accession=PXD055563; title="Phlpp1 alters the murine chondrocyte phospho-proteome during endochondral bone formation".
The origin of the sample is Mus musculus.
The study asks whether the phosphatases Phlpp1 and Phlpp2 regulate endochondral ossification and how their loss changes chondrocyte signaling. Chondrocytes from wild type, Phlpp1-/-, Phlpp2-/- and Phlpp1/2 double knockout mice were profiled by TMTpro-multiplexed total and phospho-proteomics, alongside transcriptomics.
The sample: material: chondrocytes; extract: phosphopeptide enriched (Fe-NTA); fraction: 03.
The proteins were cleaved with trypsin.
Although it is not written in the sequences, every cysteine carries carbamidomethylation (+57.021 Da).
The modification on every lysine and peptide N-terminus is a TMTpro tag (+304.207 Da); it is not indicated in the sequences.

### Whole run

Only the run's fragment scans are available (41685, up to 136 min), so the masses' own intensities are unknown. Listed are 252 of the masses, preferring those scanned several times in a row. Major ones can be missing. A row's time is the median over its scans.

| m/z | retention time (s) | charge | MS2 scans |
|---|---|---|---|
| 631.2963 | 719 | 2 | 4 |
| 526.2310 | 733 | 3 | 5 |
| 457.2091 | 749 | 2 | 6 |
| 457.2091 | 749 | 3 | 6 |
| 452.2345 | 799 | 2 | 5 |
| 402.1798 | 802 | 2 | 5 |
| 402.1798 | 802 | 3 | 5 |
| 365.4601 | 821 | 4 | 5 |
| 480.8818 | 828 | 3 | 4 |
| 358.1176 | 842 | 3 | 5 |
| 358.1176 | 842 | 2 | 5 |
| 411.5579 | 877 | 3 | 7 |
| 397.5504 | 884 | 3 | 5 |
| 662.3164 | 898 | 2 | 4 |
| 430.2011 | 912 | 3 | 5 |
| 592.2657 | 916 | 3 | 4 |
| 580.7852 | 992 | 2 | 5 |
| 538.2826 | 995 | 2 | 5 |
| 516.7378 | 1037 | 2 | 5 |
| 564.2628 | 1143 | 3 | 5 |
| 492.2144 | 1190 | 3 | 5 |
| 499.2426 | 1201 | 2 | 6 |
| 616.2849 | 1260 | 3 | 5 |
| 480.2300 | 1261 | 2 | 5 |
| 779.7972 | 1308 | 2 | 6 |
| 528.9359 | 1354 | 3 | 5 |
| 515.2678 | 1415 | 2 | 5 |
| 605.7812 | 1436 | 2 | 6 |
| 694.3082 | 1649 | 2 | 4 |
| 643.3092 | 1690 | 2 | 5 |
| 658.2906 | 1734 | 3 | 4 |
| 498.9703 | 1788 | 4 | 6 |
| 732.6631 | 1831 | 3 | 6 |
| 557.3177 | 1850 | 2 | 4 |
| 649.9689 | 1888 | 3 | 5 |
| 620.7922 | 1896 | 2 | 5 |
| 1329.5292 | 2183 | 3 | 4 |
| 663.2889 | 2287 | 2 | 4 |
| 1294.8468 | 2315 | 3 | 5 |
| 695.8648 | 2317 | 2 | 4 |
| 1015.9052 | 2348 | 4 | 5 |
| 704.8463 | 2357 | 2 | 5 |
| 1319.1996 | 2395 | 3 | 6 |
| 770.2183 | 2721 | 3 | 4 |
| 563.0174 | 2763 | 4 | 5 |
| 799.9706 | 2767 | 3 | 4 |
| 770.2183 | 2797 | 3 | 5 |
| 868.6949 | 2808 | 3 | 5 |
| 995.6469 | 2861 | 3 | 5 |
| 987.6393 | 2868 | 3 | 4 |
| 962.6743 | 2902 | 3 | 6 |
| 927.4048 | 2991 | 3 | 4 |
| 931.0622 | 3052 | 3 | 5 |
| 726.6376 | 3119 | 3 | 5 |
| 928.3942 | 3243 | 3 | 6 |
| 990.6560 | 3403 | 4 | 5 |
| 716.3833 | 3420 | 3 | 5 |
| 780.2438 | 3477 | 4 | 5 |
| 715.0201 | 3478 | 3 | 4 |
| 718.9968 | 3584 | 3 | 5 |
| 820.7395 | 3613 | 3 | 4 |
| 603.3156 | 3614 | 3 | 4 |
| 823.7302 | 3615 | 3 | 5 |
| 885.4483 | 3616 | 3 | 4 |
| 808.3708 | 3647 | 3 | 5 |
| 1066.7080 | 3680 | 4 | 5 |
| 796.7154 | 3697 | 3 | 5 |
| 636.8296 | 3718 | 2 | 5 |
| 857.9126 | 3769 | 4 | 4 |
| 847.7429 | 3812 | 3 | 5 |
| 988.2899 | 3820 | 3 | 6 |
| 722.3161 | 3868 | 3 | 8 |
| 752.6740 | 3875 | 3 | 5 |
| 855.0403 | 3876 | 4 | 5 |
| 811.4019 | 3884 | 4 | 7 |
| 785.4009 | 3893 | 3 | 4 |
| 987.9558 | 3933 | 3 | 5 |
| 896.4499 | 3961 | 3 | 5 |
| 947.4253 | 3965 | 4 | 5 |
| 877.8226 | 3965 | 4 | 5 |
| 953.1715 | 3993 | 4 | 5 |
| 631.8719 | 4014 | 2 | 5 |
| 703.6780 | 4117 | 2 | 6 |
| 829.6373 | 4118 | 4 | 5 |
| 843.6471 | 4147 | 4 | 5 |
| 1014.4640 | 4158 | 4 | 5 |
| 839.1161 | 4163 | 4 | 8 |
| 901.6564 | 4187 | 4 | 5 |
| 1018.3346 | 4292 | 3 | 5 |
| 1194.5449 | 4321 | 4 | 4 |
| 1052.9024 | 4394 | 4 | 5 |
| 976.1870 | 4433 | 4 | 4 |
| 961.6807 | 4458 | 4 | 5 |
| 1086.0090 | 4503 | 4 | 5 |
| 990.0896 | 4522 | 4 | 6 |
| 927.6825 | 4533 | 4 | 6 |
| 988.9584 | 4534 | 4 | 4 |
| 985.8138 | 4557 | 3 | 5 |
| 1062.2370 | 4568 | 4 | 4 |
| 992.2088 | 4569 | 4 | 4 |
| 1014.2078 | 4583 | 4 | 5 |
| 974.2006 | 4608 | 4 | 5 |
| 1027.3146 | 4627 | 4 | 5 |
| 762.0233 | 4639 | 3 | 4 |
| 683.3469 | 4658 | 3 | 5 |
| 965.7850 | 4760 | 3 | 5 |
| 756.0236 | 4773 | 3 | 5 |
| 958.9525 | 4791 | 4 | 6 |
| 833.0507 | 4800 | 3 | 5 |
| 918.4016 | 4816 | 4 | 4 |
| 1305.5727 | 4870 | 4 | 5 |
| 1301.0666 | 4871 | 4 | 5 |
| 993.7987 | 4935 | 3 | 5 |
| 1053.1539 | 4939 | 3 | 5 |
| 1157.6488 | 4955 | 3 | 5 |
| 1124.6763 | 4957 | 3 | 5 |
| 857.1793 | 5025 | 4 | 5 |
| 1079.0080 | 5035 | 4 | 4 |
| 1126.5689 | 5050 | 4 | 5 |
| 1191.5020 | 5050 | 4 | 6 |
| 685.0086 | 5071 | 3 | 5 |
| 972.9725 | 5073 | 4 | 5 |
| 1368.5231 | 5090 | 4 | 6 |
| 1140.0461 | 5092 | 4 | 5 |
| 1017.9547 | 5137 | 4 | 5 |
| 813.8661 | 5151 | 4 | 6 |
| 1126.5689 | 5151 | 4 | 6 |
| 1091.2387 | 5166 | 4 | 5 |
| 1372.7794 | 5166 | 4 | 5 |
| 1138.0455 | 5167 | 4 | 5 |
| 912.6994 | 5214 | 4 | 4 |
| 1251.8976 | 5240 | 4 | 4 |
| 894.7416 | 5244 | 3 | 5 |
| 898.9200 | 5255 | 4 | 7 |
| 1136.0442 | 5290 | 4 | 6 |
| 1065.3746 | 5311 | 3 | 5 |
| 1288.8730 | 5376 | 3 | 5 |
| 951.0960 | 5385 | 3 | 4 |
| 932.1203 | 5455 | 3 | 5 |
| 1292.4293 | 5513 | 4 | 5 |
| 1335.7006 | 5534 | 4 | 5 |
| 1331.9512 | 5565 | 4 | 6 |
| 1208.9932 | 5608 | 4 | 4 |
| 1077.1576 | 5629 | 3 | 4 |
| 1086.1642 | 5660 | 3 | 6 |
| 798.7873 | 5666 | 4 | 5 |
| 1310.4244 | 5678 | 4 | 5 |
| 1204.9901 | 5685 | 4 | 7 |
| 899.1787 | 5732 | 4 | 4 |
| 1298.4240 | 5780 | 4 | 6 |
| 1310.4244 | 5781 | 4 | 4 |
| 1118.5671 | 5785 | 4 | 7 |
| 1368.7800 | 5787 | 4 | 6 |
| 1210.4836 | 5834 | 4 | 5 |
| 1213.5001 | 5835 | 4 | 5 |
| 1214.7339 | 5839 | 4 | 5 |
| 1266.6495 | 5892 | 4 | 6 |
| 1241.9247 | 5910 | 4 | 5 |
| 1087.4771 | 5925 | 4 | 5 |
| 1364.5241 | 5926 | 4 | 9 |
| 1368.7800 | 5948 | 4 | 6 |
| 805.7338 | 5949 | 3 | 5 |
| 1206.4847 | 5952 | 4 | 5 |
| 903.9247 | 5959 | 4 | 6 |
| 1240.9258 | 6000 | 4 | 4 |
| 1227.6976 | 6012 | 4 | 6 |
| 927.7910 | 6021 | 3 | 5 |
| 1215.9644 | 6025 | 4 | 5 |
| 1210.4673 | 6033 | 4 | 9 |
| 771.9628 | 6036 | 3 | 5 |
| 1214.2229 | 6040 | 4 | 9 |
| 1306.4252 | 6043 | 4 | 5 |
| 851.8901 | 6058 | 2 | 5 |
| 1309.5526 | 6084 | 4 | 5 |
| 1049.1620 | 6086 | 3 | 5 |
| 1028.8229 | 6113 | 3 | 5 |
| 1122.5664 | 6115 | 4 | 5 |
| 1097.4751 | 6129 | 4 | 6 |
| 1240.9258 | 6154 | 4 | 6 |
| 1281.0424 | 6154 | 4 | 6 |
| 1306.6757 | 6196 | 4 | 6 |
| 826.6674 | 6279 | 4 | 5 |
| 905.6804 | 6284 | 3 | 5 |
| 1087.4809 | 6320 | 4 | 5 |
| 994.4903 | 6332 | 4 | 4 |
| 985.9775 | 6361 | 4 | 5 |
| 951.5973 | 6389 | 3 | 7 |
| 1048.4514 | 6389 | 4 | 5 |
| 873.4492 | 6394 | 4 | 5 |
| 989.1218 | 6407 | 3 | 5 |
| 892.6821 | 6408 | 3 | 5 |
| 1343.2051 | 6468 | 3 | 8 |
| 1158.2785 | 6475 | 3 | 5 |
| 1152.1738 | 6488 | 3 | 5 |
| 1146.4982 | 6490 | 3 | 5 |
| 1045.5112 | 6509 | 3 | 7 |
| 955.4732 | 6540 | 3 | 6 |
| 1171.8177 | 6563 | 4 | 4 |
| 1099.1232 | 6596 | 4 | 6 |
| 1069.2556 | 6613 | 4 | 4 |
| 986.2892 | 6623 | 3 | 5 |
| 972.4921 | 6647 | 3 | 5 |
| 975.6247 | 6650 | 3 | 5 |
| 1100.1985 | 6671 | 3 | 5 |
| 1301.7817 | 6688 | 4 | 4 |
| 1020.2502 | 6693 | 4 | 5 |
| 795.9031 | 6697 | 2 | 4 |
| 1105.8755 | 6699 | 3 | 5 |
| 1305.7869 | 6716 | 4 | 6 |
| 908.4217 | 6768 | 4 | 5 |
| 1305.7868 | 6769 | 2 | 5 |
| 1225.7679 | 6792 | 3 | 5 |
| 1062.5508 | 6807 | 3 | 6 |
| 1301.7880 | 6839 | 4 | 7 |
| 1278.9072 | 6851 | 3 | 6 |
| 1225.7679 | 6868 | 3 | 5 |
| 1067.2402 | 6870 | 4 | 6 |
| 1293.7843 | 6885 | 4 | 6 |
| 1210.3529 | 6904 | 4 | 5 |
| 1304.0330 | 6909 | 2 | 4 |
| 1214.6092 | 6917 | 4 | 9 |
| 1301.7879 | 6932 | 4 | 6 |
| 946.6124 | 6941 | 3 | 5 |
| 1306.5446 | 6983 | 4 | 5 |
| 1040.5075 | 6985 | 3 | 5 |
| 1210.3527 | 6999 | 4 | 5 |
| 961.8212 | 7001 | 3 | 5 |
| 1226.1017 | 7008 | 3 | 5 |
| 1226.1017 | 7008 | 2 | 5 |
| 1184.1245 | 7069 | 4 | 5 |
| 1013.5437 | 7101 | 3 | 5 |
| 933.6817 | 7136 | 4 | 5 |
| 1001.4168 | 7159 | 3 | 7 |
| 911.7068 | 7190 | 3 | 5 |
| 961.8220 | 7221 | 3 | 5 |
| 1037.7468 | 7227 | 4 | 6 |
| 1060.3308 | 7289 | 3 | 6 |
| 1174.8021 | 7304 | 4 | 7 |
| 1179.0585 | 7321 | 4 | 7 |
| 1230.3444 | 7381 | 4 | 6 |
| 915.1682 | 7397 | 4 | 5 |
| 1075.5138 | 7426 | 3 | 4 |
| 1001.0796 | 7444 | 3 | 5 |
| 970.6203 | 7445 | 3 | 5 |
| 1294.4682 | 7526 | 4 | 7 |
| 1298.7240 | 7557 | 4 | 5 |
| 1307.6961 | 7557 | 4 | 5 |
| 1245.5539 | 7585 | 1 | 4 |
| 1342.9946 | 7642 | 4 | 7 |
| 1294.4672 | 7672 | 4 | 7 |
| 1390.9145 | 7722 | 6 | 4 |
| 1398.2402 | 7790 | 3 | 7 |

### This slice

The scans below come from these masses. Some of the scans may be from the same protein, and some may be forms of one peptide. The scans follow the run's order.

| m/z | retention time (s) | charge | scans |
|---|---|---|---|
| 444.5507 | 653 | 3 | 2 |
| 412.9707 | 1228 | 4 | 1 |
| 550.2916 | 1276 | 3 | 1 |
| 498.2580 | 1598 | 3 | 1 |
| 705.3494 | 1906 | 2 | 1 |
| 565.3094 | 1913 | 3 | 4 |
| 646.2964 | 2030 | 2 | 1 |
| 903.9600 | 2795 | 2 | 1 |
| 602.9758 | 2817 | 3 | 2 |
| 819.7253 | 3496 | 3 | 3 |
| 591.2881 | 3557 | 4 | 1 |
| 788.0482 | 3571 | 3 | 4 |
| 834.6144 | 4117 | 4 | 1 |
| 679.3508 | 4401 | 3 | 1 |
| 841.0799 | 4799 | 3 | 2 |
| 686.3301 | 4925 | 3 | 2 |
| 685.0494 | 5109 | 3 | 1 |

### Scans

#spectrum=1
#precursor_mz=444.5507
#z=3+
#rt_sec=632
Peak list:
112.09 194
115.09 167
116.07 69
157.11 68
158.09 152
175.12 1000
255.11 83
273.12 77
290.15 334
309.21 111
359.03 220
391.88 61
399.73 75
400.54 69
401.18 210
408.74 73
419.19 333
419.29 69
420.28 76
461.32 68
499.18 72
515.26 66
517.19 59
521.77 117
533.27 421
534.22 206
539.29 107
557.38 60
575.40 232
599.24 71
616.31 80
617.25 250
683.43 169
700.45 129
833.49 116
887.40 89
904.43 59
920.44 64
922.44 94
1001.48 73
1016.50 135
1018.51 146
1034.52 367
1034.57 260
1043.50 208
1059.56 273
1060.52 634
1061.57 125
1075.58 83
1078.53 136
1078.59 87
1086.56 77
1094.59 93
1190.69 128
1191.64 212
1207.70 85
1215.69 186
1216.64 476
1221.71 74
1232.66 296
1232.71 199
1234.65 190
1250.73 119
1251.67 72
Interpreted peaks:
y1+	175.12
y2+	290.15
y3+	419.19
y4+	534.22
b1+	461.32
b2++	309.21
y1-H2O+	157.11
y1-NH3+	158.09
y2-NH3+	273.12
y3-H2O+	401.18
y4-NH3+	517.19
y5-H3PO4+	617.25
b3-H3PO4+	700.45
Imm-R-NH3	112.09
Ranked matches: {"RRT(ph)DEDR": "99%"}
From: FMR1 autosomal homolog 2 (Fxr2, A0A991EKZ2)

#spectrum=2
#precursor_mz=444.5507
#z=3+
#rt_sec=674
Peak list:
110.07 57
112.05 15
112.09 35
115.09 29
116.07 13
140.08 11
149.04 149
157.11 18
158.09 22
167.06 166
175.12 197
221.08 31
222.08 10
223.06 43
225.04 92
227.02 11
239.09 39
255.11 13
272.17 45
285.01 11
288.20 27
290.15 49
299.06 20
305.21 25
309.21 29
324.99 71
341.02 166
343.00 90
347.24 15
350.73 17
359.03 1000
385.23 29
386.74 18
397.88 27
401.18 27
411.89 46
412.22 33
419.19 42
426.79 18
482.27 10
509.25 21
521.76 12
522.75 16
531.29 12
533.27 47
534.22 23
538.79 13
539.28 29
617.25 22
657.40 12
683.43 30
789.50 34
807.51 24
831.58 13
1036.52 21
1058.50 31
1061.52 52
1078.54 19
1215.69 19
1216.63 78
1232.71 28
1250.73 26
The same precursor as scan 1. Recurring here: that scan's b2++, y1+, y2+, y3+ and y4+.
Interpreted peaks:
y1+	175.12
y2+	290.15
y3+	419.19
y4+	534.22
b2++	309.21
y1-H2O+	157.11
y1-NH3+	158.09
y3-H2O+	401.18
y5-H3PO4+	617.25
b3-H3PO4++	350.73
p-H3PO4+++	411.89
Imm-R-NH3	112.09
whole tag	305.21
Ranked matches: {"RRT(ph)DEDR": "90%"}
From: FMR1 autosomal homolog 2 (Fxr2, A0A991EKZ2)

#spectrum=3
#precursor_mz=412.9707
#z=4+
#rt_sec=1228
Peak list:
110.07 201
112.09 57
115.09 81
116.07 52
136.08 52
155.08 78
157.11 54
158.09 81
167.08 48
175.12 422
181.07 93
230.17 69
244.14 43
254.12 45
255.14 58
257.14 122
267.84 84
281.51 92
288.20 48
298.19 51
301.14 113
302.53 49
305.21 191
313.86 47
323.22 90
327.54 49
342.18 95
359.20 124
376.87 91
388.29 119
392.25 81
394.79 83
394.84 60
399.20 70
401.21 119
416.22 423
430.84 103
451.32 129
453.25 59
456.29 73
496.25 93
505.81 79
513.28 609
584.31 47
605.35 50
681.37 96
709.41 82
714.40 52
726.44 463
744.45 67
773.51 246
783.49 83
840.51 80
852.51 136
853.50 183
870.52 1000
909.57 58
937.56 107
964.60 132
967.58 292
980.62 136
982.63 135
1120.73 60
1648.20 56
Interpreted peaks:
y1+	175.12
y3+	359.20
y4+	416.22
y5+	513.28
y5++	257.14
y6+	584.31
y7+	681.37
y1-H2O+	157.11
y1-NH3+	158.09
y2-H2O+	244.14
y3-NH3+	342.18
y4-NH3+	399.20
y5-NH3+	496.25
b4-H3PO4+	783.49
b4-H3PO4++	392.25
b5-H3PO4+	870.52
b6-H3PO4+	967.58
internal PG	155.08
Imm-R-NH3	112.09
whole tag	305.21
Ranked matches: {"RRPS(ph)SPAPGPSR": "70%", "RRPSS(ph)PAPGPSR": "25%"}
From: Histone H3-like centromeric protein A (Cenpa, O35216)

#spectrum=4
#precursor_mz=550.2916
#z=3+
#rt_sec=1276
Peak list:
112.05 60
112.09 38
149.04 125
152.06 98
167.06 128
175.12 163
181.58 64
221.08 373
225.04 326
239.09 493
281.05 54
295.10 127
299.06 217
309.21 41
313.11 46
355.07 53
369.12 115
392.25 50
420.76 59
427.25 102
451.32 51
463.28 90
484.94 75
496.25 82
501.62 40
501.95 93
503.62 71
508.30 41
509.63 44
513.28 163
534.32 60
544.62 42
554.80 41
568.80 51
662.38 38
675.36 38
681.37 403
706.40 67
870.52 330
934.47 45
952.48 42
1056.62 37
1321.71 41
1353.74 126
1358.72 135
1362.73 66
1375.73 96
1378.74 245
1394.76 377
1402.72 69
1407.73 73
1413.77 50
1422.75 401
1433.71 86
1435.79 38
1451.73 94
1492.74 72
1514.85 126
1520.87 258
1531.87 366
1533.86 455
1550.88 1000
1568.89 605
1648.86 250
Interpreted peaks:
y1+	175.12
y5+	513.28
y7+	681.37
b2++	309.21
b7++	568.80
y5-NH3+	496.25
y10-H3PO4+	934.47
b4-H2O++	392.25
b5-H3PO4+	870.52
p-NH3+++	544.62
p+	1648.86
Imm-R-NH3	112.09
Ranked matches: {"RRPSS(ph)PAPGPSR": "50%", "RRPS(ph)SPAPGPSR": "40%"}
From: Histone H3-like centromeric protein A (Cenpa, O35216)

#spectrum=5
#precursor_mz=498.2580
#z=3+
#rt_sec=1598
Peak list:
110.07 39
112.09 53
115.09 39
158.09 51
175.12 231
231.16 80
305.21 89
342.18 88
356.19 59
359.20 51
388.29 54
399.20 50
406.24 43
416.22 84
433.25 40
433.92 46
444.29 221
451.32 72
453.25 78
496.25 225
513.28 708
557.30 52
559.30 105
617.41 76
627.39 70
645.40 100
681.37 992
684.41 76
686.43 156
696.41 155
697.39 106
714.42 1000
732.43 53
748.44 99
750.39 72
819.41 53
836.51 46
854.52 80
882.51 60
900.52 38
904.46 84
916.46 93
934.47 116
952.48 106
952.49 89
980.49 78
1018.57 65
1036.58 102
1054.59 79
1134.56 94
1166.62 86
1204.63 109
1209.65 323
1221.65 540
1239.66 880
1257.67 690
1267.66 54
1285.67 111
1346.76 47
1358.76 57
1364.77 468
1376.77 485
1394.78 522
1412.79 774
Interpreted peaks:
y1+	175.12
y3+	359.20
y4+	416.22
y5+	513.28
y7+	681.37
b1++	231.16
b3+	645.40
b6+	980.49
b8+	1134.56
y1-NH3+	158.09
y3-NH3+	342.18
y4-NH3+	399.20
y5-NH3+	496.25
y8-H3PO4+	750.39
y10-H3PO4+	934.47
b3-H2O+	627.39
b4-H3PO4+	714.42
b5-H3PO4++	406.24
b6-H3PO4+	882.51
b8-H3PO4+	1036.58
a3+	617.41
a6+	952.49
Imm-R-NH3	112.09
whole tag	305.21
Ranked matches: {"RPSS(ph)PAPGPSR": "98%"}
From: Histone H3-like centromeric protein A (Cenpa, O35216)

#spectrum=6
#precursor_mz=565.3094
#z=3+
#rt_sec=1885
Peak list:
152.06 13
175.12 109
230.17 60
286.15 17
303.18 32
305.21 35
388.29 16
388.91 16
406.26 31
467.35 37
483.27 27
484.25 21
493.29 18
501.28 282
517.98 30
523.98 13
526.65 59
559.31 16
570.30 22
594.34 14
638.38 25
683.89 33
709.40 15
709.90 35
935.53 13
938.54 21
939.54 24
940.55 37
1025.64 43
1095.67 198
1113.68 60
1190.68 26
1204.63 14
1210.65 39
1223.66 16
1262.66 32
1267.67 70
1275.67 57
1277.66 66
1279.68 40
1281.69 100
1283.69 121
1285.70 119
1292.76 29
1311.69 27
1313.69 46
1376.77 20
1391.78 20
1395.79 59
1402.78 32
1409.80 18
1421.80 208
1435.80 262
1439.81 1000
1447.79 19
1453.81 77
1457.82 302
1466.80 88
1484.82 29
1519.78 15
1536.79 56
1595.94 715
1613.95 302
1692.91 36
Interpreted peaks:
y1+	175.12
y2+	303.18
y4+	501.28
b1+	406.26
b2+	493.29
b3+	594.34
y2-NH3+	286.15
y4-H2O+	483.27
y4-NH3+	484.25
y5-H3PO4+	570.30
y8-H3PO4+	1190.68
b5-H3PO4+	1095.67
p-H2O+++	559.31
whole tag	305.21
Ranked matches: {"TSTKS(ph)PTQR": "99%"}
From: Pleckstrin homology domain-containing family M member 2 (Plekhm2, Q80TQ5)

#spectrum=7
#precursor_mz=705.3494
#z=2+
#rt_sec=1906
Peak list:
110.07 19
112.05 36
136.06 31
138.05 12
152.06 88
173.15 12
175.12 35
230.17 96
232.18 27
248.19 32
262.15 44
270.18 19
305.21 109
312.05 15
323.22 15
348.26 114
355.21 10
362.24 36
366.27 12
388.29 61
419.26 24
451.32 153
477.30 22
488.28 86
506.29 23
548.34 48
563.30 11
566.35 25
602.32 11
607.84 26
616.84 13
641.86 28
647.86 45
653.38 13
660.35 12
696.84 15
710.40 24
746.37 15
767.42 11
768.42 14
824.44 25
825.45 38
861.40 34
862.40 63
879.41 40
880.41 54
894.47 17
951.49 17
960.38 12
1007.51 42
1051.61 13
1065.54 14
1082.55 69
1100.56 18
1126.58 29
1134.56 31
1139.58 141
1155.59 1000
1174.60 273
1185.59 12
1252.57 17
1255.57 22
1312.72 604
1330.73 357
Interpreted peaks:
y1+	451.32
y2+	566.35
y3+	653.38
y4+	710.40
y5+	767.42
y6+	824.44
b1+	362.24
b2+	419.26
y2-H2O+	548.34
b3-H3PO4+	488.28
b5-H3PO4+	602.32
b7-H3PO4+	746.37
b8-H3PO4+	861.40
whole tag	305.21
Ranked matches: {"GGS(ph)GGGSDK": "90%"}
From: FMR1 autosomal homolog 2 (Fxr2, A0A991EKZ2)

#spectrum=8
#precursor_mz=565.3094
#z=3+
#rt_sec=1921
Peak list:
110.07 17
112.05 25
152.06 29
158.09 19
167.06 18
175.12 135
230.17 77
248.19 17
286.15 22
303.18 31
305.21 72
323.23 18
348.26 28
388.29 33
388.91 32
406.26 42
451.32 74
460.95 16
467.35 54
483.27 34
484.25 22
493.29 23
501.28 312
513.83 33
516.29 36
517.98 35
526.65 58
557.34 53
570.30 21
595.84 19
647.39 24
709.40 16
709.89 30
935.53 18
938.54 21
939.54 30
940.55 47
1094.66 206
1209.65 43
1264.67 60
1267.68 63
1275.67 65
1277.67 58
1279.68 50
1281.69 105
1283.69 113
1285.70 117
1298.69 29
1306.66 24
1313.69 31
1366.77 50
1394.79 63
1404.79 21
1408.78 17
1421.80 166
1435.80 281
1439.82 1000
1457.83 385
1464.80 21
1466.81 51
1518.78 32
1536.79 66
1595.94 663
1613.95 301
Same precursor as scan 6. Recurring here: that scan's b1+, b2+, y1+, y2+ and y4+.
Interpreted peaks:
y1+	175.12
y2+	303.18
y4+	501.28
b1+	406.26
b2+	493.29
b4++	513.83
y1-NH3+	158.09
y2-NH3+	286.15
y4-H2O+	483.27
y4-NH3+	484.25
y5-H3PO4+	570.30
y8-H3PO4++	595.84
b7-H3PO4++	647.39
whole tag	305.21
Ranked matches: {"TSTKS(ph)PTQR": "98%"}
From: Pleckstrin homology domain-containing family M member 2 (Plekhm2, Q80TQ5)

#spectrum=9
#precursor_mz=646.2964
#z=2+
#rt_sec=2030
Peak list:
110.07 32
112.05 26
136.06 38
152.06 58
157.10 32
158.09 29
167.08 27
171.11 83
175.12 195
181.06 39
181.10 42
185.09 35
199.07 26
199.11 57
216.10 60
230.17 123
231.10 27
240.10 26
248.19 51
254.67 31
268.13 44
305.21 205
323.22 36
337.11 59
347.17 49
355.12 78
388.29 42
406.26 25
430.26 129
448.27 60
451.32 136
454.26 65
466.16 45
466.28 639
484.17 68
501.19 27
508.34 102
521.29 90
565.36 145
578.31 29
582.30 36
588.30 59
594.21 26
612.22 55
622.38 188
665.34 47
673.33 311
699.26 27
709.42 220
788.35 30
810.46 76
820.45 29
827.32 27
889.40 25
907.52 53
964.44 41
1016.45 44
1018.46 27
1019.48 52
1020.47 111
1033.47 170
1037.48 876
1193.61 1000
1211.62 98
Interpreted peaks:
y1+	175.12
y3+	347.17
b1+	406.26
b2+	521.29
b3+	578.31
b4+	665.34
y1-NH3+	158.09
y7-H3PO4+	673.33
y8-H3PO4+	788.35
whole tag	305.21
Ranked matches: {"TDGSIS(ph)GDR": "85%", "anything else": "15%"}
From: FMR1 autosomal homolog 2 (Fxr2, A0A991EKZ2)

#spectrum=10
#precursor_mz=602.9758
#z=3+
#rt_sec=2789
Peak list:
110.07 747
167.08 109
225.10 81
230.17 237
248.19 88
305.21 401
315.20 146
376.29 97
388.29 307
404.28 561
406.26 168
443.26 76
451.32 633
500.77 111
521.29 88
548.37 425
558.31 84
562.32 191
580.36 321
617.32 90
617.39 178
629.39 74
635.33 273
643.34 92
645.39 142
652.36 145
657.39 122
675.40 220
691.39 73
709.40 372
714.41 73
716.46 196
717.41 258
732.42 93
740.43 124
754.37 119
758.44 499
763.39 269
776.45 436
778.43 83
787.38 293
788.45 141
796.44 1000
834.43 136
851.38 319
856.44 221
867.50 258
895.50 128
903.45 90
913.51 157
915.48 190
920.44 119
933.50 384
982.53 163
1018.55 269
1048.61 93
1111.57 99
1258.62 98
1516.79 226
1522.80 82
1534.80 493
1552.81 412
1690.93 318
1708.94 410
Interpreted peaks:
y1+	451.32
y2+	580.36
y3+	709.40
y4+	796.44
y5+	933.50
b1+	406.26
y3-H2O+	691.39
y4-H2O+	778.43
y5-H2O+	915.48
b3-H3PO4+	562.32
b4-H3PO4+	675.40
b5-H3PO4+	776.45
b6-H3PO4+	913.51
b7-H3PO4++	500.77
b9-H3PO4+	1258.62
Imm-H	110.07
whole tag	305.21
Ranked matches: {"TS(ph)SLTHSEEK": "65%", "TSS(ph)LTHSEEK": "35%"}
From: Ran-binding protein 3 (Ranbp3, Q9CT10)

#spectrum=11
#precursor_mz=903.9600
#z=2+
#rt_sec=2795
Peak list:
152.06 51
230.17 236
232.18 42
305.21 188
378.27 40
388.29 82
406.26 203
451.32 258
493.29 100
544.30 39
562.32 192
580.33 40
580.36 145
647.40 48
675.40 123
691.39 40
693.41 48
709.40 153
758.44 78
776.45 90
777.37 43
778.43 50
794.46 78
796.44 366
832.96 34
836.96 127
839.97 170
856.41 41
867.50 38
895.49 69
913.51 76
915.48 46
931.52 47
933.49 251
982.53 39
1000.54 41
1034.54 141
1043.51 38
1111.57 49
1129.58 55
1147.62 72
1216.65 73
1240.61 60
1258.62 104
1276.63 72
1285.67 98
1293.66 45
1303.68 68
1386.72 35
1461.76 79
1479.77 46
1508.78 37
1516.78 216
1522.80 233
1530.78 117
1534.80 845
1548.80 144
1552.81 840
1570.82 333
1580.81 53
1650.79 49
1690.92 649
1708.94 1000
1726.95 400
Interpreted peaks:
y1+	451.32
y2+	580.36
y3+	709.40
y4+	796.44
y5+	933.49
y6+	1034.54
y7+	1147.62
b1+	406.26
b2+	493.29
y3-H2O+	691.39
y4-H2O+	778.43
y5-H2O+	915.48
y8-H3PO4+	1216.65
y9-H3PO4+	1303.68
b3-H3PO4+	562.32
b4-H3PO4+	675.40
b5-H3PO4+	776.45
b5-H2O+	856.41
b6-H3PO4+	913.51
b7-H3PO4+	1000.54
b8-H3PO4+	1129.58
b9-H3PO4+	1258.62
a1+	378.27
whole tag	305.21
Ranked matches: {"TSS(ph)LTHSEEK": "95%"}
From: Ran-binding protein 3 (Ranbp3, Q9CT10)

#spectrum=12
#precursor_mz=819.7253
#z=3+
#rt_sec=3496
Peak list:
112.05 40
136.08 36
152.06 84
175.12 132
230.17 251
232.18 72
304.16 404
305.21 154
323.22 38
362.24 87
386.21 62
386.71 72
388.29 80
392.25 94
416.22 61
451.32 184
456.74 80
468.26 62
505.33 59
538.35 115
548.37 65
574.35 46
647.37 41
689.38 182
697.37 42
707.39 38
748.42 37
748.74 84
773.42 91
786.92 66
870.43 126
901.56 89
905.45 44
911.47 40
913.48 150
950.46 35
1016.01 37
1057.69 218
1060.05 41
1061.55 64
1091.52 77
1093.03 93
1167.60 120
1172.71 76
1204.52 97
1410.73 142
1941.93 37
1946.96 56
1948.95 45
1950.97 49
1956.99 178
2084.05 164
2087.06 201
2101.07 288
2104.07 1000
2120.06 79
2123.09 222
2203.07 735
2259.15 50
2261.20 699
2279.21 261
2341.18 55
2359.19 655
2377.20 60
Interpreted peaks:
y1+	451.32
y2+	538.35
y4+	1057.69
y5+	1172.71
b1+	392.25
b2+	505.33
y9-H3PO4++	786.92
b3-H3PO4+	574.35
b4-H3PO4+	689.38
b6-H3PO4+	905.45
whole tag	305.21
Ranked matches: {"SLS(ph)DSES(ph)DDSKSK": "65%", "SLSDS(ph)ES(ph)DDSKSK": "20%", "SLS(ph)DS(ph)ESDDSKSK": "5%"}
From: Chromobox protein homolog 3 (Cbx3, P23198)

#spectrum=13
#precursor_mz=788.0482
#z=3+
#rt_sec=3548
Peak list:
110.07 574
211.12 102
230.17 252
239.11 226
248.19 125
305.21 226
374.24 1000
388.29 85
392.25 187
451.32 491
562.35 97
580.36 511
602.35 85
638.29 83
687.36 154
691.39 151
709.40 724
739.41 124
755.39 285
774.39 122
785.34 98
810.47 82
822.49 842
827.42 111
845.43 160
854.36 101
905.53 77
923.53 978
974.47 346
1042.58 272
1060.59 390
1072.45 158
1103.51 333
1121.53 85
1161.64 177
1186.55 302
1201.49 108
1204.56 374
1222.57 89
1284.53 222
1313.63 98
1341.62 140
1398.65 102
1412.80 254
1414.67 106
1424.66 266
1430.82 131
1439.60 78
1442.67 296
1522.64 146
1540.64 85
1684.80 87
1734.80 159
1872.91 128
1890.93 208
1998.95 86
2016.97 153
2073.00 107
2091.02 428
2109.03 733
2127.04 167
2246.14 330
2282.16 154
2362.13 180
Interpreted peaks:
y1+	451.32
y2+	580.36
y3+	709.40
y4+	822.49
y5+	923.53
y6+	1060.59
y7+	1161.64
y14+	1890.93
b4+	785.34
b7+	1072.45
b8+	1201.49
b10+	1439.60
b11+	1540.64
y2-H2O+	562.35
y3-H2O+	691.39
y5-H2O+	905.53
y6-H2O+	1042.58
y14-H2O+	1872.91
b3-H2O+	638.29
b4-H3PO4+	687.36
b5-H3PO4+	774.39
b5-H2O+	854.36
b6-H3PO4+	845.43
b7-H3PO4+	974.47
b8-H3PO4+	1103.51
b9-H3PO4+	1204.56
b9-H2O+	1284.53
b10-H3PO4+	1341.62
b11-H3PO4+	1442.67
b11-H2O+	1522.64
b13-H3PO4+	1684.80
p-H3PO4+++	755.39
p+	2362.13
internal TH-CO	211.12
internal TH	239.11
Imm-H	110.07
whole tag	305.21
Ranked matches: {"S(ph)PSESAEETHTLEEK": "95%"}
From: Ran-binding protein 3 (Ranbp3, Q9CT10)

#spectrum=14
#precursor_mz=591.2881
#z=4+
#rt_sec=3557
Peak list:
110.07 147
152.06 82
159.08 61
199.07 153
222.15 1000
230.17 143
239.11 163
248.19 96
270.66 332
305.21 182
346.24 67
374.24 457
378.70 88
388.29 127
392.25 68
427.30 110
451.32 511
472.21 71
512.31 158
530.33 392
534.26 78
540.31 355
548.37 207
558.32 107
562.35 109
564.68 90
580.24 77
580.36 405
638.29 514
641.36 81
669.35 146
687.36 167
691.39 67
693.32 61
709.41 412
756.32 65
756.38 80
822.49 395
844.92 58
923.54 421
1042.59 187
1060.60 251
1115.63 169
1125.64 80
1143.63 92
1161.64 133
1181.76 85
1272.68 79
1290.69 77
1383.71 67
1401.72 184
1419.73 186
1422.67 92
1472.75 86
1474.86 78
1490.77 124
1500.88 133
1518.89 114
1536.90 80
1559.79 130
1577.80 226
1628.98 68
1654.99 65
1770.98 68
The same neutral mass as scan 13, at another charge and at about the same time. Shared peaks include that scan's y1+, y2+, y3+, y4+, y5+, y6+ and y7+.
Interpreted peaks:
y1+	451.32
y2+	580.36
y3+	709.41
y4+	822.49
y5+	923.54
y6+	1060.60
y7+	1161.64
y8+	1290.69
y9+	1419.73
y10+	1490.77
y11+	1577.80
b1+	472.21
y2-H2O+	562.35
y3-H2O+	691.39
y6-H2O+	1042.59
y7-H2O+	1143.63
y8-H2O+	1272.68
y9-H2O+	1401.72
y10-H2O+	1472.75
y11-H2O+	1559.79
y12-H2O++	844.92
b3-H3PO4+	558.32
b3-H2O+	638.29
b4-H3PO4+	687.36
internal SA	159.08
internal TH	239.11
Imm-H	110.07
whole tag	305.21
Ranked matches: {"S(ph)PSESAEETHTLEEK": "95%"}
From: Ran-binding protein 3 (Ranbp3, Q9CT10)

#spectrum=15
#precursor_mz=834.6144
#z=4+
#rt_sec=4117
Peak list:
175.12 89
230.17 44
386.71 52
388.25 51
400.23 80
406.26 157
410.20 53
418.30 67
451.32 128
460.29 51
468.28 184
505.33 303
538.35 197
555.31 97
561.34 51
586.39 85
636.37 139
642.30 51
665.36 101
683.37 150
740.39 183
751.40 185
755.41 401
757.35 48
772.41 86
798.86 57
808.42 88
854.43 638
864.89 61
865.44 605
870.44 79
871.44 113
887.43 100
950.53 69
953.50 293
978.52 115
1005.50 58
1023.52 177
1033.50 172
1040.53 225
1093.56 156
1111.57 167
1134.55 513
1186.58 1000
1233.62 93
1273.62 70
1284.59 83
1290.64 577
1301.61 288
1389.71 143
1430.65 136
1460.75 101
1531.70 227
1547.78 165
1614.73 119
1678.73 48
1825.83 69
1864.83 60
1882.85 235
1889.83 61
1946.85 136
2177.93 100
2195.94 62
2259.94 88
Interpreted peaks:
y1+	175.12
y3+	400.23
y6+	772.41
y6++	386.71
y7+	887.43
y10+	1186.58
y11+	1301.61
y12+	1430.65
y13+	1531.70
y14+	1678.73
y16+	1889.83
y17+	1946.85
b1+	406.26
b2+	505.33
b3+	636.37
b4+	751.40
b5+	808.42
b6+	865.44
b7+	978.52
y11-NH3+	1284.59
y11-H2O++	642.30
y13-H2O++	757.35
y14-CH4SO+	1614.73
y16-CH4SO+	1825.83
y17-CH4SO+	1882.85
y20-H3PO4+	2259.94
a7+	950.53
Ranked matches: {"TVMDGGLES(ph)DGPNM(ox)TEN(deam)GLEDESRPQR": "90%"}
From: FMR1 autosomal homolog 2 (Fxr2, A0A991EKZ2)

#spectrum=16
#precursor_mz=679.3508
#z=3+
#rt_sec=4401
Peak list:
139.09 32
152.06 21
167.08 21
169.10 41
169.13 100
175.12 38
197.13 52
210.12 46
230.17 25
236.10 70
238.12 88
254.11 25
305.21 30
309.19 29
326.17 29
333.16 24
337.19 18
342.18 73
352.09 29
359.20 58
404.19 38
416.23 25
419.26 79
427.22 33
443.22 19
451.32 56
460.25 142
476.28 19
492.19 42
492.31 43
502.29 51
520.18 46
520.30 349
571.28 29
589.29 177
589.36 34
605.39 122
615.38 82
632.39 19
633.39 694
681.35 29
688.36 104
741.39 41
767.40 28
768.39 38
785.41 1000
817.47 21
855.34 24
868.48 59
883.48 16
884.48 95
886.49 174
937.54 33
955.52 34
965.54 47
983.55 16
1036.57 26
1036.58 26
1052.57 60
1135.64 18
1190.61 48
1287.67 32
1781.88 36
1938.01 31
Interpreted peaks:
y1+	175.12
y3+	359.20
y4+	460.25
y5+	589.29
y6+	688.36
y7+	785.41
y8+	884.48
y9+	955.52
y10+	1052.57
b1+	419.26
b2+	520.30
b3+	633.39
b5+	817.47
y3-NH3+	342.18
y4-NH3+	443.22
y5-H2O+	571.28
y7-H2O+	767.40
y7-NH3+	768.39
b2-H2O+	502.29
b3-H2O+	615.38
b6-H3PO4+	886.49
b7-H3PO4+	983.55
a2+	492.31
a3+	605.39
internal PA	169.10
internal VP-CO	169.13
internal VP	197.13
internal PVE	326.17
internal PSS(ph)	352.09
internal PVET	427.22
internal PSS(ph)PA	520.18
whole tag	305.21
Ranked matches: {"NTLPSS(ph)PAVPVETPSR": "98%"}
From: Zinc finger and BTB domain-containing protein 38 (Zbtb38, Q3LR78)

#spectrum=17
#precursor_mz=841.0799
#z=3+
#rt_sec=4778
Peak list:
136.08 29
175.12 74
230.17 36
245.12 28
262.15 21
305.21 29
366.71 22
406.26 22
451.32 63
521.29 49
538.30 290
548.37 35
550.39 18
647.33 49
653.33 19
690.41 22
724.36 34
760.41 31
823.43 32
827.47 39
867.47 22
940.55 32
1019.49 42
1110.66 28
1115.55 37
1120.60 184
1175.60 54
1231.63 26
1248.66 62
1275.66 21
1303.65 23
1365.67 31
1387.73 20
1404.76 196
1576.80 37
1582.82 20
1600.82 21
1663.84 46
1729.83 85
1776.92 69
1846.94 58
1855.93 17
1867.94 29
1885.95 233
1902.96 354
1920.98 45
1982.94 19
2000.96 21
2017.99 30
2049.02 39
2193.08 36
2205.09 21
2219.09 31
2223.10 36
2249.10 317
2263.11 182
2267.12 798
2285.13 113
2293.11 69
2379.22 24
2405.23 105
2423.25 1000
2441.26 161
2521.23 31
Against scan 9, this peptide measures about 1229.64 Da heavier. The peaks in common include that scan's b1+, b2+ and y1+. Moved by the same mass: scan 9's y3+ to 1576.80 (y14+ here).
Interpreted peaks:
y1+	175.12
y2+	262.15
y4+	538.30
y5+	653.33
y6+	724.36
y7+	823.43
y10+	1120.60
y11+	1248.66
y12+	1404.76
y14+	1576.80
y15+	1663.84
y16+	1776.92
b1+	406.26
b2+	521.29
y2-NH3+	245.12
y11-NH3+	1231.63
y12-NH3+	1387.73
y18-H3PO4+	1902.96
y18-H2O+	1982.94
y19-H3PO4+	2017.99
b4-H3PO4+	647.33
b5-H3PO4+	760.41
b8-H3PO4+	1019.49
b9-H3PO4+	1175.60
b10-H3PO4+	1303.65
b13-H3PO4+	1600.82
b16-H3PO4+	1885.95
b17-H3PO4+	2049.02
p+	2521.23
Imm-Y	136.08
whole tag	305.21
Ranked matches: {"TDGS(ph)ISGDRQPVTVADYISR": "98%"}
From: FMR1 autosomal homolog 2 (Fxr2, A0A991EKZ2)

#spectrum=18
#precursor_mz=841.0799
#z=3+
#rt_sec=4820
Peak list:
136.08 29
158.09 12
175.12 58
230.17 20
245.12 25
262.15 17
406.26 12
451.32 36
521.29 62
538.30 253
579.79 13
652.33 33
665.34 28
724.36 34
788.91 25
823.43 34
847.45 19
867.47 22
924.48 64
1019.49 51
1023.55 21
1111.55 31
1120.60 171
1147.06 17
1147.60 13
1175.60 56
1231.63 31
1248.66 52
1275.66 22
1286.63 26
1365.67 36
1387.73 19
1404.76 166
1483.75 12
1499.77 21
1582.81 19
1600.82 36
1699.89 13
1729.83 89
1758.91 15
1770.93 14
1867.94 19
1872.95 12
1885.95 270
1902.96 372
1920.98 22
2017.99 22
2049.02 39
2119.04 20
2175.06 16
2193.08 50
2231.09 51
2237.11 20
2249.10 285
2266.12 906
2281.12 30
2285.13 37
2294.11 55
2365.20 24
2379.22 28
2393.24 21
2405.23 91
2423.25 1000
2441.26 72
Same precursor as scan 17. A modification may sit on another residue here, which would move the fragments between the two sites. Shared peaks include that scan's y1+, y2+, y4+, y6+, y7+, y10+, y11+ and y12+.
Interpreted peaks:
y1+	175.12
y2+	262.15
y4+	538.30
y6+	724.36
y7+	823.43
y8+	924.48
y9+	1023.55
y10+	1120.60
y11+	1248.66
y12+	1404.76
y14++	788.91
b1+	406.26
b2+	521.29
b4+	665.34
y1-NH3+	158.09
y2-NH3+	245.12
y11-NH3+	1231.63
y12-NH3+	1387.73
y16-H3PO4+	1758.91
y18-H3PO4+	1902.96
y19-H3PO4+	2017.99
b6-H3PO4+	847.45
b8-H3PO4+	1019.49
b9-H3PO4+	1175.60
b10-H3PO4++	652.33
b12-H3PO4+	1499.77
b13-H3PO4+	1600.82
b14-H3PO4+	1699.89
b15-H3PO4+	1770.93
b16-H3PO4+	1885.95
b17-H3PO4+	2049.02
Imm-Y	136.08
Ranked matches: {"TDGSIS(ph)GDRQPVTVADYISR": "98%"}
From: FMR1 autosomal homolog 2 (Fxr2, A0A991EKZ2)

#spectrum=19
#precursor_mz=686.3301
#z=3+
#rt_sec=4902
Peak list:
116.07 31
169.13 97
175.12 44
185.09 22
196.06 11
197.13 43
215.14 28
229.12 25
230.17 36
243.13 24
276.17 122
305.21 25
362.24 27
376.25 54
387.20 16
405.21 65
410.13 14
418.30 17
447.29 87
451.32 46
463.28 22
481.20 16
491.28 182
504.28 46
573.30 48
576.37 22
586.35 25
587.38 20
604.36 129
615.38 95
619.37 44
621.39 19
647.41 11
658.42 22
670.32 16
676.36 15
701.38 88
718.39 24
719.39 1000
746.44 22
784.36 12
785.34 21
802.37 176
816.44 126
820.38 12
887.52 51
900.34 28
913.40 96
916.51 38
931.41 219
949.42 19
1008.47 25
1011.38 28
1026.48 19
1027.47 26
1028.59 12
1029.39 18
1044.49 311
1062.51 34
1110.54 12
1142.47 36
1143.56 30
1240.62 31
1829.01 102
Interpreted peaks:
y1+	175.12
y2+	276.17
y3+	405.21
y4+	504.28
y7+	900.34
y8+	1029.39
y9+	1142.47
b1+	362.24
b2+	491.28
b3+	604.36
b4+	719.39
b5+	816.44
b7+	1028.59
y3-H2O+	387.20
y5-H3PO4+	573.30
y7-H3PO4+	802.37
y8-H3PO4+	931.41
y8-H2O+	1011.38
y9-H3PO4+	1044.49
y10-H3PO4+	1143.56
y11-H3PO4+	1240.62
b3-H2O+	586.35
b4-H2O+	701.38
a2+	463.28
a3+	576.37
internal PV-CO	169.13
internal PV	197.13
internal EL-CO	215.14
internal LD	229.12
internal EL	243.13
whole tag	305.21
Ranked matches: {"GELDPVLEDNS(ph)VETR": "99%"}
From: Latent-transforming growth factor beta-binding protein 2 (Ltbp2, O08999)

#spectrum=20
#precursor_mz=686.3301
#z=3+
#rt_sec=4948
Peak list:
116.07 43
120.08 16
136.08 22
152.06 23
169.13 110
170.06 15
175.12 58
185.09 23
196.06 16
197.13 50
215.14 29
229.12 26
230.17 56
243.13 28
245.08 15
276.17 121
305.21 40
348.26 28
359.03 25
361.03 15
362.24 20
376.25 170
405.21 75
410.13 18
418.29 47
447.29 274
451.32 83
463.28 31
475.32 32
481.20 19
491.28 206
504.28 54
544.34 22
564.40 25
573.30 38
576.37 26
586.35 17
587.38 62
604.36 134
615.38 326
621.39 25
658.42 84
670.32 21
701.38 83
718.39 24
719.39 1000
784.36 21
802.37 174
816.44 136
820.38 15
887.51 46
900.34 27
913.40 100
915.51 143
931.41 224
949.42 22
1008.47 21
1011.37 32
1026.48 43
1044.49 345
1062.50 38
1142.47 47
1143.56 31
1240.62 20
The same precursor as scan 19. The peaks in common include that scan's b4+, b5+, y1+, y2+, y3+, y4+, y7+ and y9+.
Interpreted peaks:
y1+	175.12
y2+	276.17
y3+	405.21
y4+	504.28
y7+	900.34
y9+	1142.47
b1+	362.24
b2+	491.28
b3+	604.36
b4+	719.39
b5+	816.44
b6+	915.51
y5-H3PO4+	573.30
y7-H3PO4+	802.37
y8-H3PO4+	931.41
y8-H2O+	1011.37
y9-H3PO4+	1044.49
y10-H3PO4+	1143.56
y11-H3PO4+	1240.62
b3-H2O+	586.35
b4-H2O+	701.38
a2+	463.28
a3+	576.37
a6+	887.51
internal PV-CO	169.13
internal PV	197.13
internal EL-CO	215.14
internal LD	229.12
internal EL	243.13
internal ED	245.08
whole tag	305.21
Ranked matches: {"GELDPVLEDNS(ph)VETR": "99%"}
From: Latent-transforming growth factor beta-binding protein 2 (Ltbp2, O08999)

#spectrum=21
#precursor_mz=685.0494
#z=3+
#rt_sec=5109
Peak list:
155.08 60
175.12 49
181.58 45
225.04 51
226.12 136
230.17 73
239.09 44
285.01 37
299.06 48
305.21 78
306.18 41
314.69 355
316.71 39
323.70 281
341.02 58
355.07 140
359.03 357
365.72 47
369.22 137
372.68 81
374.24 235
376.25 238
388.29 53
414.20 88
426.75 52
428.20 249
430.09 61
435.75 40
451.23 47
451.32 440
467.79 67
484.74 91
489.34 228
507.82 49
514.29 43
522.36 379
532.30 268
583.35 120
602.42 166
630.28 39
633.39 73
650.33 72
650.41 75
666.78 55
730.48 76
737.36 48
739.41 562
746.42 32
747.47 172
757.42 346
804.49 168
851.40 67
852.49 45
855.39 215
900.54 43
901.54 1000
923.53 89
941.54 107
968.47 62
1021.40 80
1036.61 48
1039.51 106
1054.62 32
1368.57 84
Interpreted peaks:
y1+	451.32
y2+	522.36
y3+	650.41
y4+	747.47
y4++	374.24
y5+	804.49
y6+	901.54
y7++	507.82
b1+	376.25
b3+	630.28
b5+	855.39
b6+	968.47
b7+	1039.51
y3-NH3+	633.39
y4-NH3++	365.72
b3-H3PO4+	532.30
b5-H3PO4+	757.42
b7-H3PO4+	941.54
b8-H3PO4+	1054.62
internal PG	155.08
internal PQ	226.12
internal PGPQA	451.23
whole tag	305.21
Ranked matches: {"ASS(ph)PQLALPGPQAK": "85%", "AS(ph)SPQLALPGPQAK": "10%"}
From: Enkurin domain-containing protein 1 (Enkd1, Q7TSV9)

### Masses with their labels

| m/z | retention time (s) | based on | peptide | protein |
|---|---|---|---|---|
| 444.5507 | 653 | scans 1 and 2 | RRT(ph)DEDR | Fxr2 |
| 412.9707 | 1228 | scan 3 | RRPS(ph)SPAPGPSR (site uncertain) | Cenpa |
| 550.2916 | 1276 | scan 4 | RRPSS(ph)PAPGPSR (site uncertain) | Cenpa |
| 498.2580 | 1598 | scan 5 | RPSS(ph)PAPGPSR | Cenpa |
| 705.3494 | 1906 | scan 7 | GGS(ph)GGGSDK | Fxr2 |
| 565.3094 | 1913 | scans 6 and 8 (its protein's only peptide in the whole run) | TSTKS(ph)PTQR | Plekhm2 (rests on one peptide) |
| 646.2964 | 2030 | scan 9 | TDGSIS(ph)GDR | Fxr2 |
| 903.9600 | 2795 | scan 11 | TSS(ph)LTHSEEK | Ranbp3 |
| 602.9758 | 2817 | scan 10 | TS(ph)SLTHSEEK (site uncertain) | Ranbp3 |
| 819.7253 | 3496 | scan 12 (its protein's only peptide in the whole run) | SLS(ph)DSES(ph)DDSKSK (site uncertain) | Cbx3 (rests on one peptide) |
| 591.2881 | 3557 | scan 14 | S(ph)PSESAEETHTLEEK | Ranbp3 |
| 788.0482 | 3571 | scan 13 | S(ph)PSESAEETHTLEEK | Ranbp3 |
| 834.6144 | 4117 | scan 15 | TVMDGGLES(ph)DGPNM(ox)TEN(deam)GLEDESRPQR | Fxr2 |
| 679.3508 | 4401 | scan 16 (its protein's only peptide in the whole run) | NTLPSS(ph)PAVPVETPSR | Zbtb38 (rests on one peptide) |
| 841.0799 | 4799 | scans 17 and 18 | TDGSIS(ph)GDRQPVTVADYISR | Fxr2 |
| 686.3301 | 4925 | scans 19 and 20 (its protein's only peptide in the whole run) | GELDPVLEDNS(ph)VETR | Ltbp2 (rests on one peptide) |
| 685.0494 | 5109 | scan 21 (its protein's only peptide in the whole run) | ASS(ph)PQLALPGPQAK (site uncertain) | Enkd1 (rests on one peptide) |

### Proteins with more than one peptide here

- Scans 1, 2, 7, 9, 15, 17 and 18: 5 peptides of FMR1 autosomal homolog 2 (Fxr2, A0A991EKZ2). These scans cover residues 475-483, 628-661 and 675-694 of its 749 residues.
- Scans 3, 4 and 5: 2 peptides of Histone H3-like centromeric protein A (Cenpa, O35216). These scans cover residues 12-23 of its 134 residues.
- Scans 10, 11, 13 and 14: 2 peptides of Ran-binding protein 3 (Ranbp3, Q9CT10). These scans cover residues 56-65 and 146-160 of its 491 residues.